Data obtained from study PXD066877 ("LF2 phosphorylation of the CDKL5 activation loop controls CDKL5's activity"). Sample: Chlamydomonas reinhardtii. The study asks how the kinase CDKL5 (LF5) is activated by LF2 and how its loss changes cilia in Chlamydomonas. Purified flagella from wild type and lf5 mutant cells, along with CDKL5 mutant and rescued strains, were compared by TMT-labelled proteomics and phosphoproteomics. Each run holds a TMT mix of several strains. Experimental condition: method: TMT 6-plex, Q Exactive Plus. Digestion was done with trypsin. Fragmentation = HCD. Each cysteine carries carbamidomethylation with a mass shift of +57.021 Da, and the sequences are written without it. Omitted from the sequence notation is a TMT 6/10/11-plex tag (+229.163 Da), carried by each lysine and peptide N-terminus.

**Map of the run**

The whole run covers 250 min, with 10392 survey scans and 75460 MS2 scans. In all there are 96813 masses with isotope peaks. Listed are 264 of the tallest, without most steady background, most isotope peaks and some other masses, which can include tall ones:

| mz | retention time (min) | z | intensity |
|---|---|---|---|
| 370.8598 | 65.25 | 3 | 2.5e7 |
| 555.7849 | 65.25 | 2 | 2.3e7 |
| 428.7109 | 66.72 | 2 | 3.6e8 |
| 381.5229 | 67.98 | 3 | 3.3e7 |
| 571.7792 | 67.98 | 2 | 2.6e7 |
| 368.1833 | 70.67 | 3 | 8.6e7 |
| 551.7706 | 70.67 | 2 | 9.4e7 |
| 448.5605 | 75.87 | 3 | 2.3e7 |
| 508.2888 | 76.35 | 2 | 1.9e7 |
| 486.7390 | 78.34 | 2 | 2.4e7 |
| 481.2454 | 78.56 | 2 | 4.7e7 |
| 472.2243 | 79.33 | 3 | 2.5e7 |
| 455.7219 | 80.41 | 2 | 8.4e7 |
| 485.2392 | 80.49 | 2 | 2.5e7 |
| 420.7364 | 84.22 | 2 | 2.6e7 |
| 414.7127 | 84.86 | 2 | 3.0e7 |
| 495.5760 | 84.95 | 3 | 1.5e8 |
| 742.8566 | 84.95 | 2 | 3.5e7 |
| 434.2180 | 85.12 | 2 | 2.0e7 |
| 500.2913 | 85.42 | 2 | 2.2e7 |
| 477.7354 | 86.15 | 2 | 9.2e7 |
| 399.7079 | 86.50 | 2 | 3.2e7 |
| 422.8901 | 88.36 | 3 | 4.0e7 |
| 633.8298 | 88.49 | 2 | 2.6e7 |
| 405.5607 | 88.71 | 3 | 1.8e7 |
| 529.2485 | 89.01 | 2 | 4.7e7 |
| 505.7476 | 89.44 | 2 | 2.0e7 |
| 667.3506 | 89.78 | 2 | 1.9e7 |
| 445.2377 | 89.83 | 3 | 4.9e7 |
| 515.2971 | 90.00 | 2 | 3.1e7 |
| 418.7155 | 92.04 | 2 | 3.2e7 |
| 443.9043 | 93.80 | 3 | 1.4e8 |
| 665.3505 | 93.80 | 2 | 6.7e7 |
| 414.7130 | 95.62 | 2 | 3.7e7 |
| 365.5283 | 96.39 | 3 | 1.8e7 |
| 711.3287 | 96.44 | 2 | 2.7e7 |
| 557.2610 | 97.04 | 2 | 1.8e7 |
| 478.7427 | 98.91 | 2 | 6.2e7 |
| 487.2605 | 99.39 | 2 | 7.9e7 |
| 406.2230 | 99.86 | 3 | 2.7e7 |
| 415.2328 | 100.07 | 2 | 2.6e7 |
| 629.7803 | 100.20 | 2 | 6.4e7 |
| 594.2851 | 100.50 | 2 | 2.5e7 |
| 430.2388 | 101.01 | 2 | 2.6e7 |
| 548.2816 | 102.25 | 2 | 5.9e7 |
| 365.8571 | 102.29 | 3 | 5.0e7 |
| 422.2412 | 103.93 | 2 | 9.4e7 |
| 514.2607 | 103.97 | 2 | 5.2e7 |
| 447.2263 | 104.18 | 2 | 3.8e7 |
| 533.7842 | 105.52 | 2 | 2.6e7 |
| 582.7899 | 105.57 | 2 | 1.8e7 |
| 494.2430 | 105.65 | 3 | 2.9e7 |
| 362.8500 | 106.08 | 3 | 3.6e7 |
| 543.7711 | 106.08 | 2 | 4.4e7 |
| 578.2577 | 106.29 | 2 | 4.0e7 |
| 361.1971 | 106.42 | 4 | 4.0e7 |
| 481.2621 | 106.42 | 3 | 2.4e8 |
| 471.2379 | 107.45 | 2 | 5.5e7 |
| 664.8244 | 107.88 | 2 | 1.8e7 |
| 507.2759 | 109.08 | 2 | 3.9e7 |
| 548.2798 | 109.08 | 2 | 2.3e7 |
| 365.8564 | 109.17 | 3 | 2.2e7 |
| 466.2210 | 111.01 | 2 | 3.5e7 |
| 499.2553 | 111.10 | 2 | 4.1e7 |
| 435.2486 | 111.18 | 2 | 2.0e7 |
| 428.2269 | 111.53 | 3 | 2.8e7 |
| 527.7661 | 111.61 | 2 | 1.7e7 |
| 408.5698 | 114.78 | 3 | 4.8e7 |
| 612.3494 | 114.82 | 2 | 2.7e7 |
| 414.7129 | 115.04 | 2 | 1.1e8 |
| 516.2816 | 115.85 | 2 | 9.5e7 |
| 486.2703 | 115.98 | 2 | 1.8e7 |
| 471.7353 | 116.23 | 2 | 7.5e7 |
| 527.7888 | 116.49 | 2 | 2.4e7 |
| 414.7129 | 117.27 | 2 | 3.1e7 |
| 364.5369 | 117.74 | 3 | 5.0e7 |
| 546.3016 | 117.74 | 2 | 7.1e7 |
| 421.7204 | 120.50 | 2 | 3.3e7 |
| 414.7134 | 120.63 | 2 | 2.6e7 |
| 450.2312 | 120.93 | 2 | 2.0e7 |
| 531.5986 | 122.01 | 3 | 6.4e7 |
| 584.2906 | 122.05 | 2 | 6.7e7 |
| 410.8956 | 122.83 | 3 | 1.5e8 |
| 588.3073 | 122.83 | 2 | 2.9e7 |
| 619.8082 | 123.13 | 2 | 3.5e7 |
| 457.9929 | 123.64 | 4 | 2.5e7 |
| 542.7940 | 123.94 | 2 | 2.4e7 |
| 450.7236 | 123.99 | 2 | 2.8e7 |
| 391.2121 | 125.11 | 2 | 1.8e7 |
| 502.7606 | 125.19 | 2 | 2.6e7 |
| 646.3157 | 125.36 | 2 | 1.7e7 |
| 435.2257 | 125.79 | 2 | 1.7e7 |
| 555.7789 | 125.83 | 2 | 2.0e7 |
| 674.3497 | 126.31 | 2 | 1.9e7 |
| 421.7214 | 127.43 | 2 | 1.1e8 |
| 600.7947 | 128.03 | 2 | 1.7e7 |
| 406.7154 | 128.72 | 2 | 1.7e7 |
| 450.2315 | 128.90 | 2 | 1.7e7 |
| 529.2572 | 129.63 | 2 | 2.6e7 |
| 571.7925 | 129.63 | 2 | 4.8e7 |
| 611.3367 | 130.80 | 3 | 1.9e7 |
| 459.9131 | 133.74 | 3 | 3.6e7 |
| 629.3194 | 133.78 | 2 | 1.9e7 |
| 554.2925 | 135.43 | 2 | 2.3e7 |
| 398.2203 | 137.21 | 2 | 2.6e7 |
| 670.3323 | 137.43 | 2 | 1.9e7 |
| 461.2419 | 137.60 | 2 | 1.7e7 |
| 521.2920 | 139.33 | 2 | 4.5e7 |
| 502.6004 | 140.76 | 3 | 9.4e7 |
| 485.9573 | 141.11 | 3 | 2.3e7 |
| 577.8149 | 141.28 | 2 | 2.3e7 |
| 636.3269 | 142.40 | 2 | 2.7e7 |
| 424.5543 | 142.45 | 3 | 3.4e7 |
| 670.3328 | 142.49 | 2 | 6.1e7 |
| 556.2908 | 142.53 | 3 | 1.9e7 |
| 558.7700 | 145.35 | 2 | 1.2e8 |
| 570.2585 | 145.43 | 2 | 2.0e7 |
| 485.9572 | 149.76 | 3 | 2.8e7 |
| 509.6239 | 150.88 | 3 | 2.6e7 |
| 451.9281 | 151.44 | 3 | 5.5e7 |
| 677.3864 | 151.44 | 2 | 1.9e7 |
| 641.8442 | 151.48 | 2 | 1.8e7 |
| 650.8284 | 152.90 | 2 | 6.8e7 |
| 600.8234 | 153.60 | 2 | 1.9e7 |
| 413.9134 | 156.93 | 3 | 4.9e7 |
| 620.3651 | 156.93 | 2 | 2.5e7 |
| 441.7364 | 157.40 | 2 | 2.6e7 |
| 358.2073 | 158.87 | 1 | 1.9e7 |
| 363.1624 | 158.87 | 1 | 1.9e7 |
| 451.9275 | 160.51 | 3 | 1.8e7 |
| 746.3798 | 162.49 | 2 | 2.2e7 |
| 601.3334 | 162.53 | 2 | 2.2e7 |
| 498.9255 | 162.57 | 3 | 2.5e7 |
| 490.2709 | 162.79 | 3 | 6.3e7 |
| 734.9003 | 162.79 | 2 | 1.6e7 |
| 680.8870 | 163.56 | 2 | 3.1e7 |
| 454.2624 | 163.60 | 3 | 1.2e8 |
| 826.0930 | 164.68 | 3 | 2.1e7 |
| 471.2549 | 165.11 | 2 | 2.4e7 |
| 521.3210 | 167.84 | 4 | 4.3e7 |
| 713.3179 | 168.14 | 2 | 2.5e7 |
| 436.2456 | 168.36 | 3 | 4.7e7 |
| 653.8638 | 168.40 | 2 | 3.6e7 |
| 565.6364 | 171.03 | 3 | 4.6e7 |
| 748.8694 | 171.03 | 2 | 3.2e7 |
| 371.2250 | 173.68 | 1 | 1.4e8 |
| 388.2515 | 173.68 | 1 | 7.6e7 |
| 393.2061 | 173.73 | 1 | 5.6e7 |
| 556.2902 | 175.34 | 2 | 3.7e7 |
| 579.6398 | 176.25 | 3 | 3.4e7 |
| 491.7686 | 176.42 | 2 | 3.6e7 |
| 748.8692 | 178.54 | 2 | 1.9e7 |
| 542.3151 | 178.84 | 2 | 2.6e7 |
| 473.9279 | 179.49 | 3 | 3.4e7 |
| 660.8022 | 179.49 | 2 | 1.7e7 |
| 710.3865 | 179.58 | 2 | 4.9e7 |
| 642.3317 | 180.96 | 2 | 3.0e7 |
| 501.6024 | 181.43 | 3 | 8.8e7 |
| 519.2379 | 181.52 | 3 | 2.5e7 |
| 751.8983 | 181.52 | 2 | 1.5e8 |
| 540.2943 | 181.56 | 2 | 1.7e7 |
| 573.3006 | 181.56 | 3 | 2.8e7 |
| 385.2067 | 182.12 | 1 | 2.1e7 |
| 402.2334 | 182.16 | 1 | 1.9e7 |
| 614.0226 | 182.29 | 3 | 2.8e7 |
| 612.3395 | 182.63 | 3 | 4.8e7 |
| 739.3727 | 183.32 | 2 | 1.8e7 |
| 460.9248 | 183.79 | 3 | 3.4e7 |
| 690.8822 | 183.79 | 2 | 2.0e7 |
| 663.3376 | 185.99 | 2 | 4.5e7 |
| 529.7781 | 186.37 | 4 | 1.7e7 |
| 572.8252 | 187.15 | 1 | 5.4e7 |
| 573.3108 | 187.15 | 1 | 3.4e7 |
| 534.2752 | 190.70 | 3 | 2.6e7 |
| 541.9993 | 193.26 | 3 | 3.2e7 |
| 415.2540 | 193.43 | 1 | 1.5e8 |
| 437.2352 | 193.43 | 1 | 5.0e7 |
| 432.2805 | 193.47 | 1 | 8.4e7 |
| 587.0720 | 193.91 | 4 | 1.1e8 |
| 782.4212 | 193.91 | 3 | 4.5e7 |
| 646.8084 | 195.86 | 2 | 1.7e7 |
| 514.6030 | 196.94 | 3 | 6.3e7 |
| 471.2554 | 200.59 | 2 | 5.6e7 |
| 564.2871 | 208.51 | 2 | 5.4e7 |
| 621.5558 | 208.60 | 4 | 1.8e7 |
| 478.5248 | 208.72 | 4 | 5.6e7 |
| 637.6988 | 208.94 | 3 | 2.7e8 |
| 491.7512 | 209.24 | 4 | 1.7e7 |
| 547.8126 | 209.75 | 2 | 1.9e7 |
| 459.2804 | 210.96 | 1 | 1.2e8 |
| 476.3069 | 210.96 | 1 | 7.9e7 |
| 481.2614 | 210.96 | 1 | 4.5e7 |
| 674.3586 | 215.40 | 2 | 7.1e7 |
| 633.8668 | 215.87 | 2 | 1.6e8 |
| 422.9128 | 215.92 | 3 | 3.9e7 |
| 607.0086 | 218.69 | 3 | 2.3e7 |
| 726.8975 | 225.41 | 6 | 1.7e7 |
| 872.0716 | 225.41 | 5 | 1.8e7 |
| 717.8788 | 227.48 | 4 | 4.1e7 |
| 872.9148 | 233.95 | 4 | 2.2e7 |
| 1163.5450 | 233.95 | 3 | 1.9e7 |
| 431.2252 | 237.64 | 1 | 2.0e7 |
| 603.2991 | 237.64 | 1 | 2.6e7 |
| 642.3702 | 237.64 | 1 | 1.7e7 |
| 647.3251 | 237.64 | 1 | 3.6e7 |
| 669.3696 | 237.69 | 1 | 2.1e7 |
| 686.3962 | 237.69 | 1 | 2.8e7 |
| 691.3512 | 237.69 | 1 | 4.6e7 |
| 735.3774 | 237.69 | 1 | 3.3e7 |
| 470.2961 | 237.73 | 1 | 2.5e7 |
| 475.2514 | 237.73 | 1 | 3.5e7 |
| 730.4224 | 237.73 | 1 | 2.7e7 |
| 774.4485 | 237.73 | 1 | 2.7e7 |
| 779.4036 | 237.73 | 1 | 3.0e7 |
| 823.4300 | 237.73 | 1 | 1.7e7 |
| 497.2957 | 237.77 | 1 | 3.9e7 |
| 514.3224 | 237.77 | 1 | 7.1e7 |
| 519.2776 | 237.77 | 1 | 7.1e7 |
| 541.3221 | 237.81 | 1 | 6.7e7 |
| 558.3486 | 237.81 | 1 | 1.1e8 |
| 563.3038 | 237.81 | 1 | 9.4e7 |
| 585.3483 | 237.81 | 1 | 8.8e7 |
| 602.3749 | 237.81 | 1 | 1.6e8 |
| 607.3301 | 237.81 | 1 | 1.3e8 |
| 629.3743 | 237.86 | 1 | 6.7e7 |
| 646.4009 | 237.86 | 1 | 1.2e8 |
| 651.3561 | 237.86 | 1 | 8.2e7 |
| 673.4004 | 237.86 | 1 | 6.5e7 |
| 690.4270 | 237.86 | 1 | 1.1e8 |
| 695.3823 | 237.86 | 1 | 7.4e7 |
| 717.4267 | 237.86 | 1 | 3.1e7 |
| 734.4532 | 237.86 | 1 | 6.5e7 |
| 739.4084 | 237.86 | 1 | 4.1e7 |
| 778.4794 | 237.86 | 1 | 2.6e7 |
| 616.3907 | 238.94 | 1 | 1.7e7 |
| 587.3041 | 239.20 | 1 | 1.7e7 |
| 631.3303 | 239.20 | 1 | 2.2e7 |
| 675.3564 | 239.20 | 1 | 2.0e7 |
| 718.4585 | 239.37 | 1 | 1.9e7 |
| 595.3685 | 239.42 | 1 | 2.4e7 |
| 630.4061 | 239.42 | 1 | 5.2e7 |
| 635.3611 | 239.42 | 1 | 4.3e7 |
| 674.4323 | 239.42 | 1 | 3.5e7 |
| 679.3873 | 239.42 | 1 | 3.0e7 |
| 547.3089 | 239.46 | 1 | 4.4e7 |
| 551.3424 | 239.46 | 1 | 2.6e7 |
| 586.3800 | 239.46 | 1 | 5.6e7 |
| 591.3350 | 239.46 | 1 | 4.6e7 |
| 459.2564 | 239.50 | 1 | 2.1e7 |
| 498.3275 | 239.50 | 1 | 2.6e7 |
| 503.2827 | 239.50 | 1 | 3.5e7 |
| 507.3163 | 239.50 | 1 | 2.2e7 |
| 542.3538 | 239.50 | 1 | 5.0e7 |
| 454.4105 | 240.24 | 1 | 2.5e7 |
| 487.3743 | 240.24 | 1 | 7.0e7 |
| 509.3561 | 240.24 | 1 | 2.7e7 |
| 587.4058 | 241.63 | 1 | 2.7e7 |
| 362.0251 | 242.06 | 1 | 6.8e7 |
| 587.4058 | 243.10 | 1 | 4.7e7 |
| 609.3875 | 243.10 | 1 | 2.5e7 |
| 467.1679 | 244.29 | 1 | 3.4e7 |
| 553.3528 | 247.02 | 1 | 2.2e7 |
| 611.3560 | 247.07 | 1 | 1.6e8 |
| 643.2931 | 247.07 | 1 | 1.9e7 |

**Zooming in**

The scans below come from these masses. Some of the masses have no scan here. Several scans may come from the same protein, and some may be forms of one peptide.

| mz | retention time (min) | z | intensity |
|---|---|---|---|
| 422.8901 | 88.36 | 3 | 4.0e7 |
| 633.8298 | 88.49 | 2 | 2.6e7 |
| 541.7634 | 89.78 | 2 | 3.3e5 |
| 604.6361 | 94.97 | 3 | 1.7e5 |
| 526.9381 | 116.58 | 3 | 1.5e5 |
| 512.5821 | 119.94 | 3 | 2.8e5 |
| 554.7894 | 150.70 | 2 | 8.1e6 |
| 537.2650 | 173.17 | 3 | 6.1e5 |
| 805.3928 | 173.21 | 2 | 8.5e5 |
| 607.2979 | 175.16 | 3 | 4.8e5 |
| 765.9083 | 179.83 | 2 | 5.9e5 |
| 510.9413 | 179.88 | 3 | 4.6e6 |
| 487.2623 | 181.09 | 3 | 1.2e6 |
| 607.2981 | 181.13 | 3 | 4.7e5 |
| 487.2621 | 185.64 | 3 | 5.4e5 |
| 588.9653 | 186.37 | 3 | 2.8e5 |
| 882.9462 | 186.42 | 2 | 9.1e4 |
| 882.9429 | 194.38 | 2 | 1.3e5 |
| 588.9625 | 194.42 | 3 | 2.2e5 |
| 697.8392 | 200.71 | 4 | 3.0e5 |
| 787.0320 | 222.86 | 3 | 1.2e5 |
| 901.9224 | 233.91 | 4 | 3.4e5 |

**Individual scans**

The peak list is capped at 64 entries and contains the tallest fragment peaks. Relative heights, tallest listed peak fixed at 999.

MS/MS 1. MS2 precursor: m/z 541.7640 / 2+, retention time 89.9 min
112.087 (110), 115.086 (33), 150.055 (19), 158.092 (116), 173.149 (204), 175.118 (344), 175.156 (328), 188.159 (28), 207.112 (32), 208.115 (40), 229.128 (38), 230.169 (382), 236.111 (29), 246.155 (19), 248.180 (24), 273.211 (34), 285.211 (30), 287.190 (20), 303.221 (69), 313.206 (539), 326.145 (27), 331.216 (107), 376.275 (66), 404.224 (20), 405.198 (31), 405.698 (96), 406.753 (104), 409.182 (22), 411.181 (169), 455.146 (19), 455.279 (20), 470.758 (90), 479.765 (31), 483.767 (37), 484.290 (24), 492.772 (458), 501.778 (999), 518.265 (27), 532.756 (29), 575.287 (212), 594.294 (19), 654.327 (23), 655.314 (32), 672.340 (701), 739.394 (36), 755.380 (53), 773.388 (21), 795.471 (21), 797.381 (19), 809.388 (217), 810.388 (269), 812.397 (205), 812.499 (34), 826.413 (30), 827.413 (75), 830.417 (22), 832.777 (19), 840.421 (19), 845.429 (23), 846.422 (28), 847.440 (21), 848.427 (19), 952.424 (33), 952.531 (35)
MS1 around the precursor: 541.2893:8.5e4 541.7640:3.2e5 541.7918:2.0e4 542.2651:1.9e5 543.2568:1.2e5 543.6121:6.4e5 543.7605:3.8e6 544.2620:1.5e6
Best candidate: T(ph)PGGGGTAR (99%)
Assignments: 672.340 = y8 | 492.772 = precursor-H3PO4^2 | 230.169 = whole tag | 175.118 = y1 | 575.287 = y7 | 411.181 = b1 | 158.092 = y1-NH3 | 112.087 = Imm-R-NH3 | 229.128 = y2-NH3 | 739.394 = b7-H3PO4 | 655.314 = y8-NH3 | 532.756 = precursor-H2O^2 | 518.265 = y6 | 326.145 = int. PGGGG | 654.327 = y8-H2O | 404.224 = y4 | 246.155 = y2

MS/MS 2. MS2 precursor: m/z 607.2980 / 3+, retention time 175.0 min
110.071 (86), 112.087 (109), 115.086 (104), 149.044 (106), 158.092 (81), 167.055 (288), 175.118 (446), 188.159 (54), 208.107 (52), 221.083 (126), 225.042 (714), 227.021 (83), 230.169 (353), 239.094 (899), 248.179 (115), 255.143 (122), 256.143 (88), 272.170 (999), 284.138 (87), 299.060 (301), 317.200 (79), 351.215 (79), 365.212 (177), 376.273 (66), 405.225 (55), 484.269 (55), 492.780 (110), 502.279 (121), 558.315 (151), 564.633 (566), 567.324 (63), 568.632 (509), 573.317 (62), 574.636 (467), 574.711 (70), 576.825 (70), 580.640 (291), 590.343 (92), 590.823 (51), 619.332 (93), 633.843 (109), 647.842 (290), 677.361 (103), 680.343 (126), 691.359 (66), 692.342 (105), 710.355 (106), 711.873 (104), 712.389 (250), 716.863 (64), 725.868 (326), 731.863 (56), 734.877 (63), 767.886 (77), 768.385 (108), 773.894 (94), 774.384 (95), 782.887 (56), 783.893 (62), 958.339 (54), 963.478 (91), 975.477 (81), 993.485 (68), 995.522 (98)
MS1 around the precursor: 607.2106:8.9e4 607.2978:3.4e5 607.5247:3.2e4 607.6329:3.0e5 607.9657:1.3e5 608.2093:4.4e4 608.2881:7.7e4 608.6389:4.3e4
Best candidate: SAGGARPWPAGGSS(ph)PR (98%)
Assignments: 272.170 = y2 | 574.636 = precursor-H3PO4^3 | 175.118 = y1 | 230.169 = whole tag | 725.868 = b14-H3PO4^2 | 647.842 = b12^2 | 712.389 = b6-NH3 | 365.212 = b6^2 | 255.143 = y2-NH3 | 502.279 = b4 | 112.087 = Imm-R-NH3 | 710.355 = y8-H3PO4 | 995.522 = b8-NH3 | 619.332 = b11^2 | 158.092 = y1-NH3 | 317.200 = b1 | 993.485 = y10-H3PO4 | 691.359 = b13^2 | 573.317 = b5 | 405.225 = b7-NH3^2 | 484.269 = b4-H2O | 590.823 = b10^2

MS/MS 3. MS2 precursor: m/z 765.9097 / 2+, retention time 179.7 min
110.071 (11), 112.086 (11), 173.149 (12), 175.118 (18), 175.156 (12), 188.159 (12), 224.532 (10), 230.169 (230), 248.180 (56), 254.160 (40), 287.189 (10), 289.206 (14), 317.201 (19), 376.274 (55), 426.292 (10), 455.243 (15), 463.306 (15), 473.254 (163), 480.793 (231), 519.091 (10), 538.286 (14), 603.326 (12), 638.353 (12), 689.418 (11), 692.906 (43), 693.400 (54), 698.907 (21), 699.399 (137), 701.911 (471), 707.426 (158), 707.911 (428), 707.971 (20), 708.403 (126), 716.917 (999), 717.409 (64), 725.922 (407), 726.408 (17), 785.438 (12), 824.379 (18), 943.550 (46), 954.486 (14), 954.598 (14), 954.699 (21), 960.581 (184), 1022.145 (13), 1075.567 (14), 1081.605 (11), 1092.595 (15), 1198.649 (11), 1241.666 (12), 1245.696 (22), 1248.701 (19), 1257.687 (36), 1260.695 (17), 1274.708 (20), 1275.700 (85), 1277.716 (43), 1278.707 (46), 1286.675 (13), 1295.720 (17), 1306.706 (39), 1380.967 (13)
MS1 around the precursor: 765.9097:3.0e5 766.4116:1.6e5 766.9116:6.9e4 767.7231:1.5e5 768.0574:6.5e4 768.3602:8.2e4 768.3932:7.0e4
Best candidate: SSS(ph)PRPFSK (90%)
Assignments: 716.917 = precursor-H3PO4^2 | 480.793 = y6^2 | 230.169 = whole tag | 960.581 = y6 | 473.254 = b3-H3PO4 | 707.426 = y4 | 376.274 = y1 | 943.550 = y6-NH3 | 254.160 = int. PR | 317.201 = b1 | 824.379 = b5 | 726.408 = b5-H3PO4 | 463.306 = y2 | 289.206 = a1 | 689.418 = y4-H2O | 112.086 = Imm-R-NH3

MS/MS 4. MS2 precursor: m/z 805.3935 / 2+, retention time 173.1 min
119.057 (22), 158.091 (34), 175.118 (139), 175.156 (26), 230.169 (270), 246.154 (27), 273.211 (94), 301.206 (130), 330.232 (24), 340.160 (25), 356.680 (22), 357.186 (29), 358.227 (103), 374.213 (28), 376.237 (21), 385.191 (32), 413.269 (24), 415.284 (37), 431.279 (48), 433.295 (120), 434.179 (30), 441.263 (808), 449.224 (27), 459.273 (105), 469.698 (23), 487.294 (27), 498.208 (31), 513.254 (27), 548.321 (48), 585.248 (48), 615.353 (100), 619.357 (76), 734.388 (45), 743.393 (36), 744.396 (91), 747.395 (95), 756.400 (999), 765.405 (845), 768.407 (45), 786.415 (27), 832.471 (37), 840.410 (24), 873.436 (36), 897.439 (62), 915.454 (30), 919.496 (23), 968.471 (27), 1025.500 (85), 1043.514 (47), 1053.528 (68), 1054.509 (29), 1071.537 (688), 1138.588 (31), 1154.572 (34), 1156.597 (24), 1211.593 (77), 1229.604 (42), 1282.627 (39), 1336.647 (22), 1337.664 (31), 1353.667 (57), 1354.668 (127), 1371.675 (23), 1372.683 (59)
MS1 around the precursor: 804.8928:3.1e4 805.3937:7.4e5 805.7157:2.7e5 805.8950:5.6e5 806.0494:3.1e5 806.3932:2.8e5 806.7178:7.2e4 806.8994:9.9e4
Best candidate: AGT(ph)PTEEQIQAR (99%)
Assignments: 756.400 = precursor-H3PO4^2 | 441.263 = b3-H3PO4 | 1071.537 = y9 | 230.169 = whole tag | 175.118 = y1 | 301.206 = b1 | 358.227 = b2 | 615.353 = y5 | 273.211 = a1 | 744.396 = y6 | 1025.500 = b8-H3PO4 | 1211.593 = y11-H3PO4 | 1053.528 = y9-H2O | 897.439 = b7-H3PO4 | 585.248 = int. PTEEQ | 768.407 = b6-H3PO4 | 873.436 = y7 | 158.091 = y1-NH3 | 1154.572 = y10-H3PO4 | 1138.588 = b9-H3PO4 | 357.186 = y3-NH3 | 1054.509 = y9-NH3 | 374.213 = y3 | 487.294 = y4 | 246.154 = y2 | 330.232 = a2

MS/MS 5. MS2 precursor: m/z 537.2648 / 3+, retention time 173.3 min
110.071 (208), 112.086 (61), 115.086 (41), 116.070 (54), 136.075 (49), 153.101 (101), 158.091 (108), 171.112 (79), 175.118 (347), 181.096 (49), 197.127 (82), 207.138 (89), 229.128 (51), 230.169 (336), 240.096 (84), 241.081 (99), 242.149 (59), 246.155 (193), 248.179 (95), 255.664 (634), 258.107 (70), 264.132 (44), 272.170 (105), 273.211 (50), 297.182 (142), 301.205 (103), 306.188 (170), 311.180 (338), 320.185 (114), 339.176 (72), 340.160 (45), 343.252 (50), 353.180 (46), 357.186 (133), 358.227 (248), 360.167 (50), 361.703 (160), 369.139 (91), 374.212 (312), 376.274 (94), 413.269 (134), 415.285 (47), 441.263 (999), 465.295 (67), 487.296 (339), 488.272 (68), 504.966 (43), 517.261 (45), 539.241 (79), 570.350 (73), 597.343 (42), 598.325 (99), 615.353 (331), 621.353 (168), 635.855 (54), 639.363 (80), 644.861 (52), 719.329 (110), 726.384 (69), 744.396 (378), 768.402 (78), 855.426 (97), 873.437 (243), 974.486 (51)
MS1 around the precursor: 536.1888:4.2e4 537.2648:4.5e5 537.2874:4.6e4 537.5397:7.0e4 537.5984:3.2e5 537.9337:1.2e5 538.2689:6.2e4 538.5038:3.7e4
The same neutral mass as scan 4, in a different charge state and at about the same time. The peaks in common include that scan's b2, y1, y2, y3, y4, y5, y6 and y7.
Best candidate: AGT(ph)PTEEQIQAR (99%)
Assignments: 441.263 = b3-H3PO4 | 744.396 = y6 | 175.118 = y1 | 487.296 = y4 | 230.169 = whole tag | 615.353 = y5 | 374.212 = y3 | 358.227 = b2 | 873.437 = y7 | 246.155 = y2 | 357.186 = y3-NH3 | 719.329 = b5-H2O | 158.091 = y1-NH3 | 301.205 = b1 | 598.325 = y5-NH3 | 855.426 = y7-H2O | 240.096 = int. EQ-H2O | 639.363 = b5-H3PO4 | 539.241 = b3 | 768.402 = b6-H3PO4 | 258.107 = int. EQ | 726.384 = y6-H2O | 112.086 = Imm-R-NH3 | 242.149 = int. QI | 229.128 = y2-NH3 | 974.486 = y8 | 273.211 = a1

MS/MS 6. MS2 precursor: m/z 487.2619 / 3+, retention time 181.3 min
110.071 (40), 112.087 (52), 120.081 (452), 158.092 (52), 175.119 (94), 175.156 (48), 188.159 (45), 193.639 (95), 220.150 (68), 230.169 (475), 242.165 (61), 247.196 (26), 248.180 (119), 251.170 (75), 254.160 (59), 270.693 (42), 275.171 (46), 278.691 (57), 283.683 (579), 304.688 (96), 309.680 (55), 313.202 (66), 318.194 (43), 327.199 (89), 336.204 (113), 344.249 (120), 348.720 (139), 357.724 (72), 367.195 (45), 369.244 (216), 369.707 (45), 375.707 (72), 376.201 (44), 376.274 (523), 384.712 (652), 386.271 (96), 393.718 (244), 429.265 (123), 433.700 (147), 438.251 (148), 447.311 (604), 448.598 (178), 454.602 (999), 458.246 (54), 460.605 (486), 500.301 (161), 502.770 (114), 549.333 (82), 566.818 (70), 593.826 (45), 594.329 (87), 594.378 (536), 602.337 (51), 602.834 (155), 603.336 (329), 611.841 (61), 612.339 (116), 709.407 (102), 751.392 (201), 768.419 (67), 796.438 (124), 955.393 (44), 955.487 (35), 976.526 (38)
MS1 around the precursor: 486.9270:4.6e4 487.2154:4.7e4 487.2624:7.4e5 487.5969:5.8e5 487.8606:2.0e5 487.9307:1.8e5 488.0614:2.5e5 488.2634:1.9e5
Best candidate: RPT(ph)SDFAK (98%)
Assignments: 454.602 = precursor-H3PO4^3 | 384.712 = b5-H3PO4^2 | 447.311 = y2 | 283.683 = b3-H3PO4^2 | 594.378 = y3 | 376.274 = y1 | 230.169 = whole tag | 120.081 = Imm-F | 433.700 = b5^2 | 796.438 = y5 | 709.407 = y4 | 386.271 = b1 | 193.639 = b1^2 | 327.199 = b4-H3PO4^2 | 768.419 = b5-H3PO4 | 242.165 = b2^2 | 458.246 = b6-H3PO4^2 | 112.087 = Imm-R-NH3 | 976.526 = y7-H3PO4

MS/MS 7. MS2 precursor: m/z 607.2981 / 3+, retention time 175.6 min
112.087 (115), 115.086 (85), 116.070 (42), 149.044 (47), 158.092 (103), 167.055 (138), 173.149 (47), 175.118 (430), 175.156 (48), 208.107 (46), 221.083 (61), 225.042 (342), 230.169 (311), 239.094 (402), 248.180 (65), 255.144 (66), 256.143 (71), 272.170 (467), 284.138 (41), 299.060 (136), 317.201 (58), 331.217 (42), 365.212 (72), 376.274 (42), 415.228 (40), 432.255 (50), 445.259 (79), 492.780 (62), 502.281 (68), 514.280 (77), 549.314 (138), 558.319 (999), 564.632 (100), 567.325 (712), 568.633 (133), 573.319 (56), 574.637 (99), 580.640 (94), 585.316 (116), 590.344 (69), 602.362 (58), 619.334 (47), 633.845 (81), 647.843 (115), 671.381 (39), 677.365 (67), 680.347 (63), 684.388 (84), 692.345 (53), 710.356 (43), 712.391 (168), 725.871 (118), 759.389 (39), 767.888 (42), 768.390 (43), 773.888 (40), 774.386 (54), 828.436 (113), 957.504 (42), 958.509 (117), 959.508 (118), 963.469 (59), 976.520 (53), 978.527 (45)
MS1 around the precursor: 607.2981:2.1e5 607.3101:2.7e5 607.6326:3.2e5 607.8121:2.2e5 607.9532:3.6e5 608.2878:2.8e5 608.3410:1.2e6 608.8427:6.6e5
The same precursor as scan 2. Shared peaks include that scan's b1, b4, b5, b6^2, b11^2, b12^2, y1 and y2.
Best candidate: SAGGARPWPAGGSS(ph)PR (95%); or SAGGARPWPAGGS(ph)SPR (5%)
These differ only in where the modification sits.
Assignments, taking the likeliest candidate: 272.170 = y2 | 175.118 = y1 | 230.169 = whole tag | 712.391 = b6-NH3 | 725.871 = b14-H3PO4^2 | 647.843 = b12^2 | 112.087 = Imm-R-NH3 | 158.092 = y1-NH3 | 574.637 = precursor-H3PO4^3 | 445.259 = b3 | 365.212 = b6^2 | 502.281 = b4 | 255.144 = y2-NH3 | 317.201 = b1 | 573.319 = b5 | 619.334 = b11^2 | 710.356 = y8-H3PO4

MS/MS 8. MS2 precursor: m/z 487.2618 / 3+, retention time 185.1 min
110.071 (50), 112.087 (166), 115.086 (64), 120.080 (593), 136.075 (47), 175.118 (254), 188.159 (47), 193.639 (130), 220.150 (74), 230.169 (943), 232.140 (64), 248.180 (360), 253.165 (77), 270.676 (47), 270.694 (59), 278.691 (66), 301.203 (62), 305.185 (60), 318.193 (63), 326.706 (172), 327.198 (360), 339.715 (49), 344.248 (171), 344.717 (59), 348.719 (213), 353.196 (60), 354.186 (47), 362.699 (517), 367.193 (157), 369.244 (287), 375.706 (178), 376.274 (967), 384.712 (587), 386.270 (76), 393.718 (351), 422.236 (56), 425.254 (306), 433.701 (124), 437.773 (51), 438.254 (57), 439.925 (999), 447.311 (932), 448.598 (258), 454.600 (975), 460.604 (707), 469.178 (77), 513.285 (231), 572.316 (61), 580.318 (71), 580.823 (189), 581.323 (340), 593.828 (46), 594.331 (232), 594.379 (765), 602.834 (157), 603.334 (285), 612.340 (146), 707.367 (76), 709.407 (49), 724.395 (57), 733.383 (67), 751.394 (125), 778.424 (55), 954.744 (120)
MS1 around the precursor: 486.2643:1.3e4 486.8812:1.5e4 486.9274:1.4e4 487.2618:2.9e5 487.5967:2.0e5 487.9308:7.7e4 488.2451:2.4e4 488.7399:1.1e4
Same precursor as scan 6, but 4 min later. A modification may sit on another residue here, which would move the fragments between the two sites. Shared peaks include that scan's b1, b1^2, b5^2, y1, y2, y3 and y4.
Best candidate: RPTS(ph)DFAK (80%); or RPT(ph)SDFAK (20%)
These differ only in where the modification sits.
Assignments, taking the likeliest candidate: 454.600 = precursor-H3PO4^3 | 376.274 = y1 | 230.169 = whole tag | 447.311 = y2 | 594.379 = y3 | 120.080 = Imm-F | 384.712 = b5-H3PO4^2 | 327.198 = b4-H3PO4^2 | 112.087 = Imm-R-NH3 | 193.639 = b1^2 | 433.701 = b5^2 | 386.270 = b1 | 778.424 = y5-H3PO4 | 709.407 = y4

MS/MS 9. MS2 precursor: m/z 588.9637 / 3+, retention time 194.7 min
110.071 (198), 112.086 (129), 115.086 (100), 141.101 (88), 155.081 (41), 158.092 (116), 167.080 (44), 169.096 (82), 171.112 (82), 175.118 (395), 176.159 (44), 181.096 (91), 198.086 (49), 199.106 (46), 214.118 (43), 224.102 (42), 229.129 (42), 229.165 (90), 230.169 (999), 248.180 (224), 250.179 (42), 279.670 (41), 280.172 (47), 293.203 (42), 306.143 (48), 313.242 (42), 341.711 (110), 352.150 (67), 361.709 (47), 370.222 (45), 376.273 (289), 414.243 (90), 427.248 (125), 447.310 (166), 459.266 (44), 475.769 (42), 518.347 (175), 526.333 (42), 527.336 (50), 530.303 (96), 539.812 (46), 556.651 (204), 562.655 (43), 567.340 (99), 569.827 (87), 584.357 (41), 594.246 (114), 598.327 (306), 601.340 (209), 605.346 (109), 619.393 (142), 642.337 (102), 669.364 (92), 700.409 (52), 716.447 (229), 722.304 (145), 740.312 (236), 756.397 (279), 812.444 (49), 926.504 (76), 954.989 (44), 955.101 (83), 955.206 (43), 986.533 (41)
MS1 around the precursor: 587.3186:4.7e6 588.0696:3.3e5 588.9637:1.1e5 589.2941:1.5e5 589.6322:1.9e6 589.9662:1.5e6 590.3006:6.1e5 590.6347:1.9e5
Best candidate: GS(ph)ASQVAVSAPSPAAR (99%)
Assignments: 230.169 = whole tag | 175.118 = y1 | 598.327 = y6 | 756.397 = y8 | 740.312 = b5 | 722.304 = b5-H2O | 112.086 = Imm-R-NH3 | 427.248 = b3-H3PO4 | 158.092 = y1-NH3 | 594.246 = b4-H2O | 642.337 = b5-H3PO4 | 669.364 = y7 | 414.243 = y4 | 926.504 = y10 | 812.444 = b7-H3PO4 | 229.129 = y2-NH3

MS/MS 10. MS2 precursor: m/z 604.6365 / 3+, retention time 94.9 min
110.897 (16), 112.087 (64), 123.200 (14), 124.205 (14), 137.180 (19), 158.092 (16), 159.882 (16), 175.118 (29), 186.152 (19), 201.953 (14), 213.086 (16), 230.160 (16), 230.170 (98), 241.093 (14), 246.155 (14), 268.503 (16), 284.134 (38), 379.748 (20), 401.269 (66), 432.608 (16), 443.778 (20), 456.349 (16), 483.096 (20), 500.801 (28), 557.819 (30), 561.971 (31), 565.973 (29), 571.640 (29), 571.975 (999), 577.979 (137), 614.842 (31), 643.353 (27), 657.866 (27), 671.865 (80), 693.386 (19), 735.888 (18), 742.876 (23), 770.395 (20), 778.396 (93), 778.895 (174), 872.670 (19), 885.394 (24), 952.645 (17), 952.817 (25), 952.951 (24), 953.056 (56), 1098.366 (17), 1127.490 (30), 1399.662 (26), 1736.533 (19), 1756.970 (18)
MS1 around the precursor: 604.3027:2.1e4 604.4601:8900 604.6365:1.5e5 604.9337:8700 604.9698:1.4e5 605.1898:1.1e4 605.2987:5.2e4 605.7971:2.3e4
Best candidate: KGGGAGGGGGGGGGAGS(ph)R (99%)
Assignments: 571.975 = precursor-H3PO4^3 | 230.170 = whole tag | 671.865 = b14^2 | 112.087 = Imm-R-NH3 | 614.842 = b12^2 | 557.819 = b10^2 | 1127.490 = y17-H3PO4 | 175.118 = y1 | 500.801 = b8^2 | 643.353 = b13^2 | 885.394 = y13-H3PO4 | 443.778 = b6^2 | 379.748 = b4^2 | 770.395 = b17-H3PO4^2 | 735.888 = b16^2 | 158.092 = y1-NH3

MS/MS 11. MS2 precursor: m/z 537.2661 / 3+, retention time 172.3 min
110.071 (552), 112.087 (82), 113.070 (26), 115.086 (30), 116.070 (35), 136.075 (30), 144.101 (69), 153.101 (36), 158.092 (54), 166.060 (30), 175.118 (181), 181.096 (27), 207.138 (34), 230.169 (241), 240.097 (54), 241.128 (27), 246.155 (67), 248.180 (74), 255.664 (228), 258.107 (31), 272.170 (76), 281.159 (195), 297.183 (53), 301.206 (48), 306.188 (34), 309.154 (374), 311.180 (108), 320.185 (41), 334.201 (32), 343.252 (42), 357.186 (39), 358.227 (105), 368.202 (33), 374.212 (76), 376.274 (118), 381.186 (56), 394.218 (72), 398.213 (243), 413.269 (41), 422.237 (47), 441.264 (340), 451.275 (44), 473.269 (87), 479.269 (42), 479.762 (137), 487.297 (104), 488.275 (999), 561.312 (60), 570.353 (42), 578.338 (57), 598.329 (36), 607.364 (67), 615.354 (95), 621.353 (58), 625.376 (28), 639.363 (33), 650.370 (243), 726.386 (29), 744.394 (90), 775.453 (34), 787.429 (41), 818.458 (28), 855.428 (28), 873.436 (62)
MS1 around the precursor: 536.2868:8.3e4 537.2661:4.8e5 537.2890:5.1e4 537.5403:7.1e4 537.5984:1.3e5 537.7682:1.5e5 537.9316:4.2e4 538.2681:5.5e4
The same precursor as scan 5. The peaks in common include scan 5's b2, y1, y2, y3, y4, y5, y6 and y7.
Best candidate: AGT(ph)PTEEQIQAR (95%)
Assignments: 441.264 = b3-H3PO4 | 230.169 = whole tag | 175.118 = y1 | 358.227 = b2 | 487.297 = y4 | 615.354 = y5 | 744.394 = y6 | 112.087 = Imm-R-NH3 | 374.212 = y3 | 246.155 = y2 | 873.436 = y7 | 158.092 = y1-NH3 | 301.206 = b1 | 357.186 = y3-NH3 | 598.329 = y5-NH3 | 639.363 = b5-H3PO4 | 726.386 = y6-H2O | 855.428 = y7-H2O

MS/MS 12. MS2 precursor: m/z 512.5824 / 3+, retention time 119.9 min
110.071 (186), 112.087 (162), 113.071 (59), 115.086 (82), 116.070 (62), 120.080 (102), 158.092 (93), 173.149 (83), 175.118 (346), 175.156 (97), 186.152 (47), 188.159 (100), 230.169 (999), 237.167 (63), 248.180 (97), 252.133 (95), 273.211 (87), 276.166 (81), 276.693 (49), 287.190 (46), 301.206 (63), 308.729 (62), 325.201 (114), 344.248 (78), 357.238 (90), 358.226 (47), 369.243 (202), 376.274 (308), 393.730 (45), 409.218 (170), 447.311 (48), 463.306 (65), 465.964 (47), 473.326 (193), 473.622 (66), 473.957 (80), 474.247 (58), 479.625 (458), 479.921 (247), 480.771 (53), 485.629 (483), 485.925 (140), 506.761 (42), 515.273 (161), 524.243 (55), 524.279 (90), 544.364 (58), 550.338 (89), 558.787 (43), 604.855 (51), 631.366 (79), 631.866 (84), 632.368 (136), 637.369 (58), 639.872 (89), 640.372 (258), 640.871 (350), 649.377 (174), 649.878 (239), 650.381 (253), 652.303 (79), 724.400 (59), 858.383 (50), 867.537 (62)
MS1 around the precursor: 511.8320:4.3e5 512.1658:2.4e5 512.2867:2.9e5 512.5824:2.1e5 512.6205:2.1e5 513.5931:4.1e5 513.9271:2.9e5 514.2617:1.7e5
Best candidate: RPPS(ph)HQDSFR (98%)
Assignments: 230.169 = whole tag | 175.118 = y1 | 479.921 = precursor-H3PO4^3 | 110.071 = Imm-H | 409.218 = y3 | 112.087 = Imm-R-NH3 | 515.273 = b7-H3PO4^2 | 325.201 = b4-H3PO4^2 | 120.080 = Imm-F | 158.092 = y1-NH3 | 652.303 = y5 | 524.243 = y4 | 858.383 = y7-H3PO4 | 393.730 = b5-H3PO4^2 | 558.787 = b8-H3PO4^2

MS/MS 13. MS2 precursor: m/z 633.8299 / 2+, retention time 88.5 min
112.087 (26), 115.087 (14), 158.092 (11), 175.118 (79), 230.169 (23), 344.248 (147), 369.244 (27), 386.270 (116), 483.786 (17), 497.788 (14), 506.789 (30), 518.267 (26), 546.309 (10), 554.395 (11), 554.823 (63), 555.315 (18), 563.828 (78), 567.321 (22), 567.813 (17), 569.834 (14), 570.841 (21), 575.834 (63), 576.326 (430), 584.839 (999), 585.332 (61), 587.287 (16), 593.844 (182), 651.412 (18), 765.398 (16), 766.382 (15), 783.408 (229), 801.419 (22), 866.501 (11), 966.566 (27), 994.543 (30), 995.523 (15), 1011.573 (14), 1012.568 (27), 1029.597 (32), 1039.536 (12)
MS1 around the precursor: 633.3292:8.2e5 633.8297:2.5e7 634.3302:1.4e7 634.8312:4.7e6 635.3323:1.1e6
Best candidate: RPVS(ph)ASGQR (95%)
Assignments: 584.839 = precursor-H3PO4^2 | 783.408 = y8-H3PO4 | 386.270 = b1 | 175.118 = y1 | 994.543 = b8-H3PO4 | 518.267 = y5 | 112.087 = Imm-R-NH3 | 230.169 = whole tag | 651.412 = b4-H3PO4 | 587.287 = y6-H3PO4 | 497.788 = b8-H3PO4^2 | 866.501 = b7-H3PO4 | 158.092 = y1-NH3 | 554.395 = a3

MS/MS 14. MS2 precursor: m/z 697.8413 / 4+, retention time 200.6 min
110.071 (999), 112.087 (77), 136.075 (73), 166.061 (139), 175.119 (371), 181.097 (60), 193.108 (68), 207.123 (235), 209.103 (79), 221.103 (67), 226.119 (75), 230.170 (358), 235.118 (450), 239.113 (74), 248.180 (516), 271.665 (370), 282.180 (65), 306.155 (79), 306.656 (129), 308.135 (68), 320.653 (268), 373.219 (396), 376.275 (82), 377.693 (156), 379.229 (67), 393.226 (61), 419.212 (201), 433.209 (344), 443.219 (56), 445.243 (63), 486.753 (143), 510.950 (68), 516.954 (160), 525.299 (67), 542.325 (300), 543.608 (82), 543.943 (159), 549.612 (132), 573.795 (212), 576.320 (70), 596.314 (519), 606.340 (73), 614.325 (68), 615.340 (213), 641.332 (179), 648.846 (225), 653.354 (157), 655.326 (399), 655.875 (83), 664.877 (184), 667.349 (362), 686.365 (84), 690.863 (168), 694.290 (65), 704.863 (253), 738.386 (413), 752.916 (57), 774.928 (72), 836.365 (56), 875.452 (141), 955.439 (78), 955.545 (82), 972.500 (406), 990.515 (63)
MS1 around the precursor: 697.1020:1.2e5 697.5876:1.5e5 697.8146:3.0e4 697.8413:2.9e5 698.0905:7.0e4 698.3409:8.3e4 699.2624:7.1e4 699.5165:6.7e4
Best candidate: SRS(ph)PQPLAYVHTAPHAAPGS(ph)PTR with an M+1 precursor (75%); or S(ph)RSPQPLAYVHTAPHAAPGS(ph)PTR with an M+1 precursor (5%)
These differ only in where the modification sits.
Assignments, taking the likeliest candidate: 110.071 = Imm-H | 596.314 = y6-H3PO4 | 235.118 = int. PH | 738.386 = y8-H3PO4 | 972.500 = y10-H3PO4 | 655.326 = b9^2 | 373.219 = y3 | 175.119 = y1 | 271.665 = b3-H3PO4^2 | 667.349 = y7-H3PO4 | 230.170 = whole tag | 433.209 = b5^2 | 542.325 = b3-H3PO4 | 320.653 = b3^2 | 704.863 = b10^2 | 207.123 = int. PH-CO | 573.795 = b8^2 | 690.863 = y14-H3PO4^2 | 486.753 = y10-H3PO4^2 | 875.452 = y9-H3PO4 | 549.612 = b12^3 | 655.875 = b10-H3PO4^2 | 209.103 = int. HA | 306.155 = int. APH | 112.087 = Imm-R-NH3 | 226.119 = int. PQ | 239.113 = int. HT | 136.075 = Imm-Y | 606.340 = b9-H3PO4^2 | 774.928 = b12-H3PO4^2 | 221.103 = int. HT-H2O | 694.290 = y6 | 282.180 = int. PLA | 445.243 = int. PLAY | 836.365 = y8

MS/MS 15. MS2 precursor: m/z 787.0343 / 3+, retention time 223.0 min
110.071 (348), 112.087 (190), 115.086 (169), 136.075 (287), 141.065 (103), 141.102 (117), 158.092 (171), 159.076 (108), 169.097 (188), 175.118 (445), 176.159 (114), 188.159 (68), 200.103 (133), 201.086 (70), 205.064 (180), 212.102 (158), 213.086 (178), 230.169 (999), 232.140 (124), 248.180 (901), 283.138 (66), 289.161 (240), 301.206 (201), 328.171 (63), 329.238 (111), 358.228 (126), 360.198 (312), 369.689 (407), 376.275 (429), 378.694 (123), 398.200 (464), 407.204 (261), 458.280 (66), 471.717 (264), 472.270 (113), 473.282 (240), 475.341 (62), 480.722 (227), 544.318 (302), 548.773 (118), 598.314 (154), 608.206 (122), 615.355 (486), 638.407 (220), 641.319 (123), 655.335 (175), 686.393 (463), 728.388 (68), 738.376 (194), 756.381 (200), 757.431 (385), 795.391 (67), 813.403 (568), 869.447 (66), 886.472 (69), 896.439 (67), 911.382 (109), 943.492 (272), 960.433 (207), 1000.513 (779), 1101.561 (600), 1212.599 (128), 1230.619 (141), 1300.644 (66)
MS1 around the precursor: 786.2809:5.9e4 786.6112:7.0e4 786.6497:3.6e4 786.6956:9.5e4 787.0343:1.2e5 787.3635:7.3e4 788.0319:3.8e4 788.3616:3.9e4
Best candidate: AGGGGS(ph)GTGM(ox)AQTGGEAAAALAGGR with an M+1 precursor (98%)
Assignments: 230.169 = whole tag | 1000.513 = y12 | 1101.561 = y13 | 813.403 = b9-H3PO4 | 615.355 = y7 | 686.393 = y8 | 175.118 = y1 | 757.431 = y9 | 360.198 = y4 | 544.318 = y6 | 943.492 = y11 | 473.282 = y5 | 289.161 = y3 | 960.433 = b10-H3PO4 | 301.206 = b1 | 756.381 = b8-H3PO4 | 112.087 = Imm-R-NH3 | 205.064 = int. GM(ox) | 655.335 = b7-H3PO4 | 158.092 = y1-NH3 | 598.314 = b6-H3PO4 | 200.103 = int. AQ | 1212.599 = y14-NH3 | 358.228 = b2 | 232.140 = y2 | 472.270 = b4 | 911.382 = b9 | 159.076 = int. GT | 141.065 = int. GT-H2O | 201.086 = int. EA | 886.472 = y10 | 869.447 = y10-NH3

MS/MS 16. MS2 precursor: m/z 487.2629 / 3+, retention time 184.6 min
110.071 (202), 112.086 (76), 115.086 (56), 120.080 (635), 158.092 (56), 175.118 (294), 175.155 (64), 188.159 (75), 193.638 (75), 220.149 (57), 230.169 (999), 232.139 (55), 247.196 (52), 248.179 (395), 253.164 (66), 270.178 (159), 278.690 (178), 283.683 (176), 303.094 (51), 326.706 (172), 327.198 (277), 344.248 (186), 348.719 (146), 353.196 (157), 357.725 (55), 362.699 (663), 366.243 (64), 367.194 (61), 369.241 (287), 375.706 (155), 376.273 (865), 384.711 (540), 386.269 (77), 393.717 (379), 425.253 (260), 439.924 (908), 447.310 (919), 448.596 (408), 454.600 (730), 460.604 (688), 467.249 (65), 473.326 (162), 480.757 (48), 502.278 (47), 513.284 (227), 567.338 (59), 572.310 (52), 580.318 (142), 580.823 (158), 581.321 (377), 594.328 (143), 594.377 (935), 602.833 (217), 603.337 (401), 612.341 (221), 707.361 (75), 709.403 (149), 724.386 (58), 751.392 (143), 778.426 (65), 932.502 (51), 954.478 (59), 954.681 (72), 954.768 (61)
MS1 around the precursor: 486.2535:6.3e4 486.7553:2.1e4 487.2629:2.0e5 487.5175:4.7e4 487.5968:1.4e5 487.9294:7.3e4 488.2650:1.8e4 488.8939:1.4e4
The same precursor as scan 6, but 3 min later. Recurring here: scan 6's b1, b1^2, y1, y2, y3 and y4.
Best candidate: RPT(ph)SDFAK (60%); or RPTS(ph)DFAK (35%)
These differ only in where the modification sits.
Assignments, taking the likeliest candidate: 230.169 = whole tag | 594.377 = y3 | 447.310 = y2 | 376.273 = y1 | 454.600 = precursor-H3PO4^3 | 120.080 = Imm-F | 384.711 = b5-H3PO4^2 | 327.198 = b4-H3PO4^2 | 283.683 = b3-H3PO4^2 | 709.403 = y4 | 386.269 = b1 | 112.086 = Imm-R-NH3 | 193.638 = b1^2 | 778.426 = y5-H2O

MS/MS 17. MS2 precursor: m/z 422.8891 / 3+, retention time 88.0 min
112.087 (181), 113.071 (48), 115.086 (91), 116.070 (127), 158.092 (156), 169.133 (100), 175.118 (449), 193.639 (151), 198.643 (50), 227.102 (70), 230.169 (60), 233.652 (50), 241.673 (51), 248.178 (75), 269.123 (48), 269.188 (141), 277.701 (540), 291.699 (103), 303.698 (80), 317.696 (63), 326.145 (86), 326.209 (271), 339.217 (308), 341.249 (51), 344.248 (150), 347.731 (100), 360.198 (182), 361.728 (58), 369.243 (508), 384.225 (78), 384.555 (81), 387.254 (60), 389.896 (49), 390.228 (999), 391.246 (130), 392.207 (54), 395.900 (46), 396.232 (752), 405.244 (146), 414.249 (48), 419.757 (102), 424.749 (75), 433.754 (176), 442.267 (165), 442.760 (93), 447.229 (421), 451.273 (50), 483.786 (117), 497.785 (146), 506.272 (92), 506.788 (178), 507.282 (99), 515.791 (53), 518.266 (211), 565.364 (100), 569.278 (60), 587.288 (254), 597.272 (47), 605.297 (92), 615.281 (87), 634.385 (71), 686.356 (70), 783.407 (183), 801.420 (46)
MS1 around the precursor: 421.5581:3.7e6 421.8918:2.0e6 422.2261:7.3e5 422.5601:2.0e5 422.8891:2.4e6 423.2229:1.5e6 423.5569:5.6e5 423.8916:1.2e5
Best candidate: RPVS(ph)ASGQR (99%)
Assignments: 390.228 = precursor-H3PO4^3 | 175.118 = y1 | 447.229 = y4 | 326.209 = b4-H3PO4^2 | 587.288 = y6-H3PO4 | 518.266 = y5 | 783.407 = y8-H3PO4 | 360.198 = y3 | 112.087 = Imm-R-NH3 | 433.754 = b7-H3PO4^2 | 158.092 = y1-NH3 | 193.639 = b1^2 | 405.244 = b6-H3PO4^2 | 497.785 = b8-H3PO4^2 | 291.699 = b3^2 | 565.364 = b3-NH3 | 686.356 = y7-H3PO4 | 230.169 = whole tag | 361.728 = b5-H3PO4^2 | 392.207 = y8-H3PO4^2 | 233.652 = b2-NH3^2

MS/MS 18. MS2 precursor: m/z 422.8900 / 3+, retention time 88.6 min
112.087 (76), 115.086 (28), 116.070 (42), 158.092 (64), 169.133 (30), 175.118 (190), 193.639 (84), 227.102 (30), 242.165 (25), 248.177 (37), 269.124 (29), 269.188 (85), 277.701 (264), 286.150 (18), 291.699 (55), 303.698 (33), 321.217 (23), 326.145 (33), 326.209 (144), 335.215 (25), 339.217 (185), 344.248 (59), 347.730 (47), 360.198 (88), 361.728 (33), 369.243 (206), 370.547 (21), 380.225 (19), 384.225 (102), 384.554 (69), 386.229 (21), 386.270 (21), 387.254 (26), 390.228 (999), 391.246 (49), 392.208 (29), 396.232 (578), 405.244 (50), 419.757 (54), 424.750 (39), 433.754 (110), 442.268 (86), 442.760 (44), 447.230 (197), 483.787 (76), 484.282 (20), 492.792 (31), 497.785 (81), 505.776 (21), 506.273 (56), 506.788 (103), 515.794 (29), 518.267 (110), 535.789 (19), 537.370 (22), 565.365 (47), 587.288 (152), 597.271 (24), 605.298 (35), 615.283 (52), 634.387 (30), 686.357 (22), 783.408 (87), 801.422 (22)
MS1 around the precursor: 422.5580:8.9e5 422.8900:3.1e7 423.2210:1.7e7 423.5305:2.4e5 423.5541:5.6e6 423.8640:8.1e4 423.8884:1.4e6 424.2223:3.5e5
Same precursor as scan 17. The peaks in common include scan 17's b1^2, b3^2, y1, y3, y4 and y5.
Best candidate: RPVS(ph)ASGQR (99%)
Assignments: 390.228 = precursor-H3PO4^3 | 447.230 = y4 | 175.118 = y1 | 587.288 = y6-H3PO4 | 326.209 = b4-H3PO4^2 | 518.267 = y5 | 433.754 = b7-H3PO4^2 | 360.198 = y3 | 783.408 = y8-H3PO4 | 193.639 = b1^2 | 497.785 = b8-H3PO4^2 | 112.087 = Imm-R-NH3 | 158.092 = y1-NH3 | 291.699 = b3^2 | 405.244 = b6-H3PO4^2 | 565.365 = b3-NH3 | 361.728 = b5-H3PO4^2 | 392.208 = y8-H3PO4^2 | 242.165 = b2^2 | 686.357 = y7-H3PO4 | 386.270 = b1 | 286.150 = y2-NH3

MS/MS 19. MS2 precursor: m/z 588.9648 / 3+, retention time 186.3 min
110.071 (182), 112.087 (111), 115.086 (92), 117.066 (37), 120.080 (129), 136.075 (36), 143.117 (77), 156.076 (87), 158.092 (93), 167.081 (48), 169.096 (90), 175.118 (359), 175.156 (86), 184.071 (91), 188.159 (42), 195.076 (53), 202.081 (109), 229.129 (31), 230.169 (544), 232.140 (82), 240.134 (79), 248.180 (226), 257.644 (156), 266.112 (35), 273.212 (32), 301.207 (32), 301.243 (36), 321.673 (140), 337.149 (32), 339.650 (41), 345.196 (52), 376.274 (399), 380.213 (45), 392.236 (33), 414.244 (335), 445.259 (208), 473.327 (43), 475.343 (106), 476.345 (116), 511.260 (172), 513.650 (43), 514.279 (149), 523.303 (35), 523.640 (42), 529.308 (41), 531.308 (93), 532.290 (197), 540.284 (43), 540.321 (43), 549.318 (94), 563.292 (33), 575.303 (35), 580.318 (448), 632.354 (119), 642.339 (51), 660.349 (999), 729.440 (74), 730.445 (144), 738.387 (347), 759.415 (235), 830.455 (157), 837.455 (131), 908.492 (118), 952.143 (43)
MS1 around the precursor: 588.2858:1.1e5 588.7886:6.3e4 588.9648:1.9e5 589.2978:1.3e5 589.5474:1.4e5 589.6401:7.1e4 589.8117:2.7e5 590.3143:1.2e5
Best candidate: GSASQVAVSAPS(ph)PAAR (99%)
Assignments: 660.349 = b5 | 230.169 = whole tag | 580.318 = y6-H3PO4 | 175.118 = y1 | 738.387 = y8-H3PO4 | 414.244 = y4 | 759.415 = b6 | 445.259 = b3 | 532.290 = b4 | 830.455 = b7 | 514.279 = b4-H2O | 837.455 = y9-H3PO4 | 632.354 = a5 | 908.492 = y10-H3PO4 | 112.087 = Imm-R-NH3 | 158.092 = y1-NH3 | 169.096 = int. AP | 240.134 = int. PAA | 642.339 = b5-H2O | 339.650 = y6^2 | 229.129 = y2-NH3

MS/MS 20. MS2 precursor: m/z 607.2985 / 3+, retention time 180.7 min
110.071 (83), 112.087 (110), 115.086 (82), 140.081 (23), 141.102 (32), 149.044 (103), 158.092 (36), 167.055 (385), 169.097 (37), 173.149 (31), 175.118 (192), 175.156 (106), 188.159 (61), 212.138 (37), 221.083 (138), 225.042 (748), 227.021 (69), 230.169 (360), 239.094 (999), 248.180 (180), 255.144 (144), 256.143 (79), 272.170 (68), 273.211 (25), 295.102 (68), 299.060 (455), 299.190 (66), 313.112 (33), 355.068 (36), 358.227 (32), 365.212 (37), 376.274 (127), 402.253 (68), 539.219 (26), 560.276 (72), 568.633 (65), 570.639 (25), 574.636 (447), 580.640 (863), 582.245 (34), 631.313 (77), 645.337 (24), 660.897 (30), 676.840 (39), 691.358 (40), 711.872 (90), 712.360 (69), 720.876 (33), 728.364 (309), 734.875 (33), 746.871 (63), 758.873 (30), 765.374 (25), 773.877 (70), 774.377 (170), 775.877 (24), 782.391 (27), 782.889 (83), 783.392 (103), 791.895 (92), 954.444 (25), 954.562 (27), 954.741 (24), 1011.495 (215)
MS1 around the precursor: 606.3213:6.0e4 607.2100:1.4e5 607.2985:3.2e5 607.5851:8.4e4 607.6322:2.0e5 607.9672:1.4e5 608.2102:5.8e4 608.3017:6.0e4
Best candidate: S(ph)AGGARPWPAGGSSPR (99%)
Assignments: 574.636 = precursor-H3PO4^3 | 230.169 = whole tag | 728.364 = y8 | 1011.495 = y10 | 175.118 = y1 | 255.144 = y2-NH3 | 112.087 = Imm-R-NH3 | 631.313 = y7 | 560.276 = y6 | 712.360 = y15^2 | 272.170 = y2 | 676.840 = y14^2 | 158.092 = y1-NH3 | 582.245 = b4

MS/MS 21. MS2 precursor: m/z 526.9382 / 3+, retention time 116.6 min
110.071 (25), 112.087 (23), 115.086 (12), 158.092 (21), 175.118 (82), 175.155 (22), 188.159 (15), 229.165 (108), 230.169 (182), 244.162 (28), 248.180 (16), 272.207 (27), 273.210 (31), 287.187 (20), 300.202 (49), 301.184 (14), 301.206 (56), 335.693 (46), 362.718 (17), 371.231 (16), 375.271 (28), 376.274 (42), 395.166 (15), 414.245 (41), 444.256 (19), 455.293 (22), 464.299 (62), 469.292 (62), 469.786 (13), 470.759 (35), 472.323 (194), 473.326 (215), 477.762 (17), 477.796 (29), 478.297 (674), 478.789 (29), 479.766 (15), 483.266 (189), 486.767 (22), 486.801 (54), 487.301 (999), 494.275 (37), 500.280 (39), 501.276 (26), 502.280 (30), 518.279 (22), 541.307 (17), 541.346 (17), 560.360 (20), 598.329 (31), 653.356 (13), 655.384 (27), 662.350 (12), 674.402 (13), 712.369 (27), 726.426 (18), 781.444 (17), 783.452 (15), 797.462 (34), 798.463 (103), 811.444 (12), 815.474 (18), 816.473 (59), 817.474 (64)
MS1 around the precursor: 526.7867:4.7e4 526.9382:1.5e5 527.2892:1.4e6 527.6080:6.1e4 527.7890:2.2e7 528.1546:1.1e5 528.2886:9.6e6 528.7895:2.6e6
Best candidate: TRNS(ph)VNGPPTAR (90%)
Assignments: 230.169 = whole tag | 175.118 = y1 | 335.693 = b4-H3PO4^2 | 494.275 = precursor-H3PO4^3 | 470.759 = b7-H3PO4^2 | 598.329 = y6 | 244.162 = b2^2 | 712.369 = y7 | 112.087 = Imm-R-NH3 | 158.092 = y1-NH3 | 444.256 = y4 | 541.307 = y5 | 301.184 = b3^2 | 811.444 = y8

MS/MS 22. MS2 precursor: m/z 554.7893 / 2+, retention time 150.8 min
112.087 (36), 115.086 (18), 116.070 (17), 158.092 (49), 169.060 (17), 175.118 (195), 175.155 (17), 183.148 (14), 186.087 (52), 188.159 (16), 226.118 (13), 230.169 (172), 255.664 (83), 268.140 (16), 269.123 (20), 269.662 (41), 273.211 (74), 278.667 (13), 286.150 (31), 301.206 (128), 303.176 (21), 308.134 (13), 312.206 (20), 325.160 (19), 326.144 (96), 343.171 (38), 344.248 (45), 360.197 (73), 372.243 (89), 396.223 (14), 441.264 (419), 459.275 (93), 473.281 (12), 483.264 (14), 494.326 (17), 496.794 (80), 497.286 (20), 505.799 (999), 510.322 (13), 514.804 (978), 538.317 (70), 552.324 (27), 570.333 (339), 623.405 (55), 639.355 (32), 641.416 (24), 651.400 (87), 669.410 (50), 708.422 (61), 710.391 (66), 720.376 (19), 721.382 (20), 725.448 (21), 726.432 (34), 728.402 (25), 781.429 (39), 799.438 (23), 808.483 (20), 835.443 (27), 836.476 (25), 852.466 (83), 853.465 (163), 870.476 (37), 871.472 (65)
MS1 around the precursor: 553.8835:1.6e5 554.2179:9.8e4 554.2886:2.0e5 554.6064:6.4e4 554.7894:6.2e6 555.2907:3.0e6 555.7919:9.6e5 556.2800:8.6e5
Best candidate: AAS(ph)PLGQR (99%)
Assignments: 505.799 = precursor-H3PO4^2 | 441.264 = b3-H3PO4 | 570.333 = y5 | 175.118 = y1 | 230.169 = whole tag | 301.206 = b1 | 372.243 = b2 | 651.400 = b5-H3PO4 | 273.211 = a1 | 360.197 = y3 | 538.317 = b4-H3PO4 | 710.391 = y7-H3PO4 | 708.422 = b6-H3PO4 | 186.087 = int. GQ | 158.092 = y1-NH3 | 344.248 = a2 | 343.171 = y3-NH3 | 112.087 = Imm-R-NH3 | 639.355 = y6-H3PO4 | 286.150 = y2-NH3 | 836.476 = b7-H3PO4 | 303.176 = y2 | 396.223 = int. PLGQ | 473.281 = y4

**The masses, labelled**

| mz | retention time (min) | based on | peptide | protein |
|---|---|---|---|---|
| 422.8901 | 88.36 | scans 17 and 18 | RPVS(ph)ASGQR | FLA8 |
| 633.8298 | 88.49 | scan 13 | RPVS(ph)ASGQR | FLA8 |
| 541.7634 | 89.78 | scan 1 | T(ph)PGGGGTAR | Uncharacterized protein (A0A2K3DVQ4) |
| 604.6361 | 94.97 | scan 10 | KGGGAGGGGGGGGGAGS(ph)R | Uncharacterized protein (A0A2K3DVQ4) |
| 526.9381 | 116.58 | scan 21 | TRNS(ph)VNGPPTAR | Uncharacterized protein (A0A2K3DVQ4) |
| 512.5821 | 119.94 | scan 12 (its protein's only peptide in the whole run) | RPPS(ph)HQDSFR | Protein kinase domain-containing protein (A0A2K3CQ32) (rests on one peptide) |
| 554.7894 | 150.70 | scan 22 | AAS(ph)PLGQR | Uncharacterized protein (A0A2K3DVQ4) |
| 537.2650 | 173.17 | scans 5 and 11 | AGT(ph)PTEEQIQAR | Uncharacterized protein (A0A2K3DVQ4) |
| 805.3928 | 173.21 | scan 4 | AGT(ph)PTEEQIQAR | Uncharacterized protein (A0A2K3DVQ4) |
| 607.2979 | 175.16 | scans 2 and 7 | SAGGARPWPAGGSS(ph)PR | Uncharacterized protein (A0A2K3DVQ4) |
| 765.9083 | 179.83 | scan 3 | SSS(ph)PRPFSK | Uncharacterized protein (A0A2K3DVQ4) |
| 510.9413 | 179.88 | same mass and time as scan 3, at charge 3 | SSS(ph)PRPFSK | Uncharacterized protein (A0A2K3DVQ4) |
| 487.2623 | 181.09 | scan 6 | RPT(ph)SDFAK | FLA8 |
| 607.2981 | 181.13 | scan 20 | S(ph)AGGARPWPAGGSSPR | Uncharacterized protein (A0A2K3DVQ4) |
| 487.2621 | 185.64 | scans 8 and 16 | RPTS(ph)DFAK (site uncertain) | FLA8 |
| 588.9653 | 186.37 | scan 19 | GSASQVAVSAPS(ph)PAAR | Uncharacterized protein (A0A2K3DVQ4) |
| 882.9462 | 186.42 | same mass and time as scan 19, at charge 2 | GSASQVAVSAPS(ph)PAAR | Uncharacterized protein (A0A2K3DVQ4) |
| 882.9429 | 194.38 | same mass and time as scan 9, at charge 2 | GS(ph)ASQVAVSAPSPAAR | Uncharacterized protein (A0A2K3DVQ4) |
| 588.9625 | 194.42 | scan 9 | GS(ph)ASQVAVSAPSPAAR | Uncharacterized protein (A0A2K3DVQ4) |
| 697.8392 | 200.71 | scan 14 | SRS(ph)PQPLAYVHTAPHAAPGS(ph)PTR with an M+1 precursor (uncertain) | Uncharacterized protein (A0A2K3DVQ4), if the peptide is right |
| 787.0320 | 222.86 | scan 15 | AGGGGS(ph)GTGM(ox)AQTGGEAAAALAGGR with an M+1 precursor | Uncharacterized protein (A0A2K3DVQ4) |
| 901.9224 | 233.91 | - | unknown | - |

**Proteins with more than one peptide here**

- Scans 1, 2, 3, 4, 5, 7, 9, 10, 11, 15, 19, 20, 21 and 22: 9 peptides of Uncharacterized protein (CHLRE_03g151150v5, A0A2K3DVQ4). These scans cover residues 122-130, 202-226, 262-273, 348-363, 418-433, 787-798, 886-893, 920-928 and 1284-1301 of its 1595 residues. Scan 14 may belong here too.
- Scans 6, 8, 13, 16, 17 and 18: 2 peptides of Kinesin-like protein (FLA8, A7LGV1). These scans cover residues 660-676 of its 768 residues.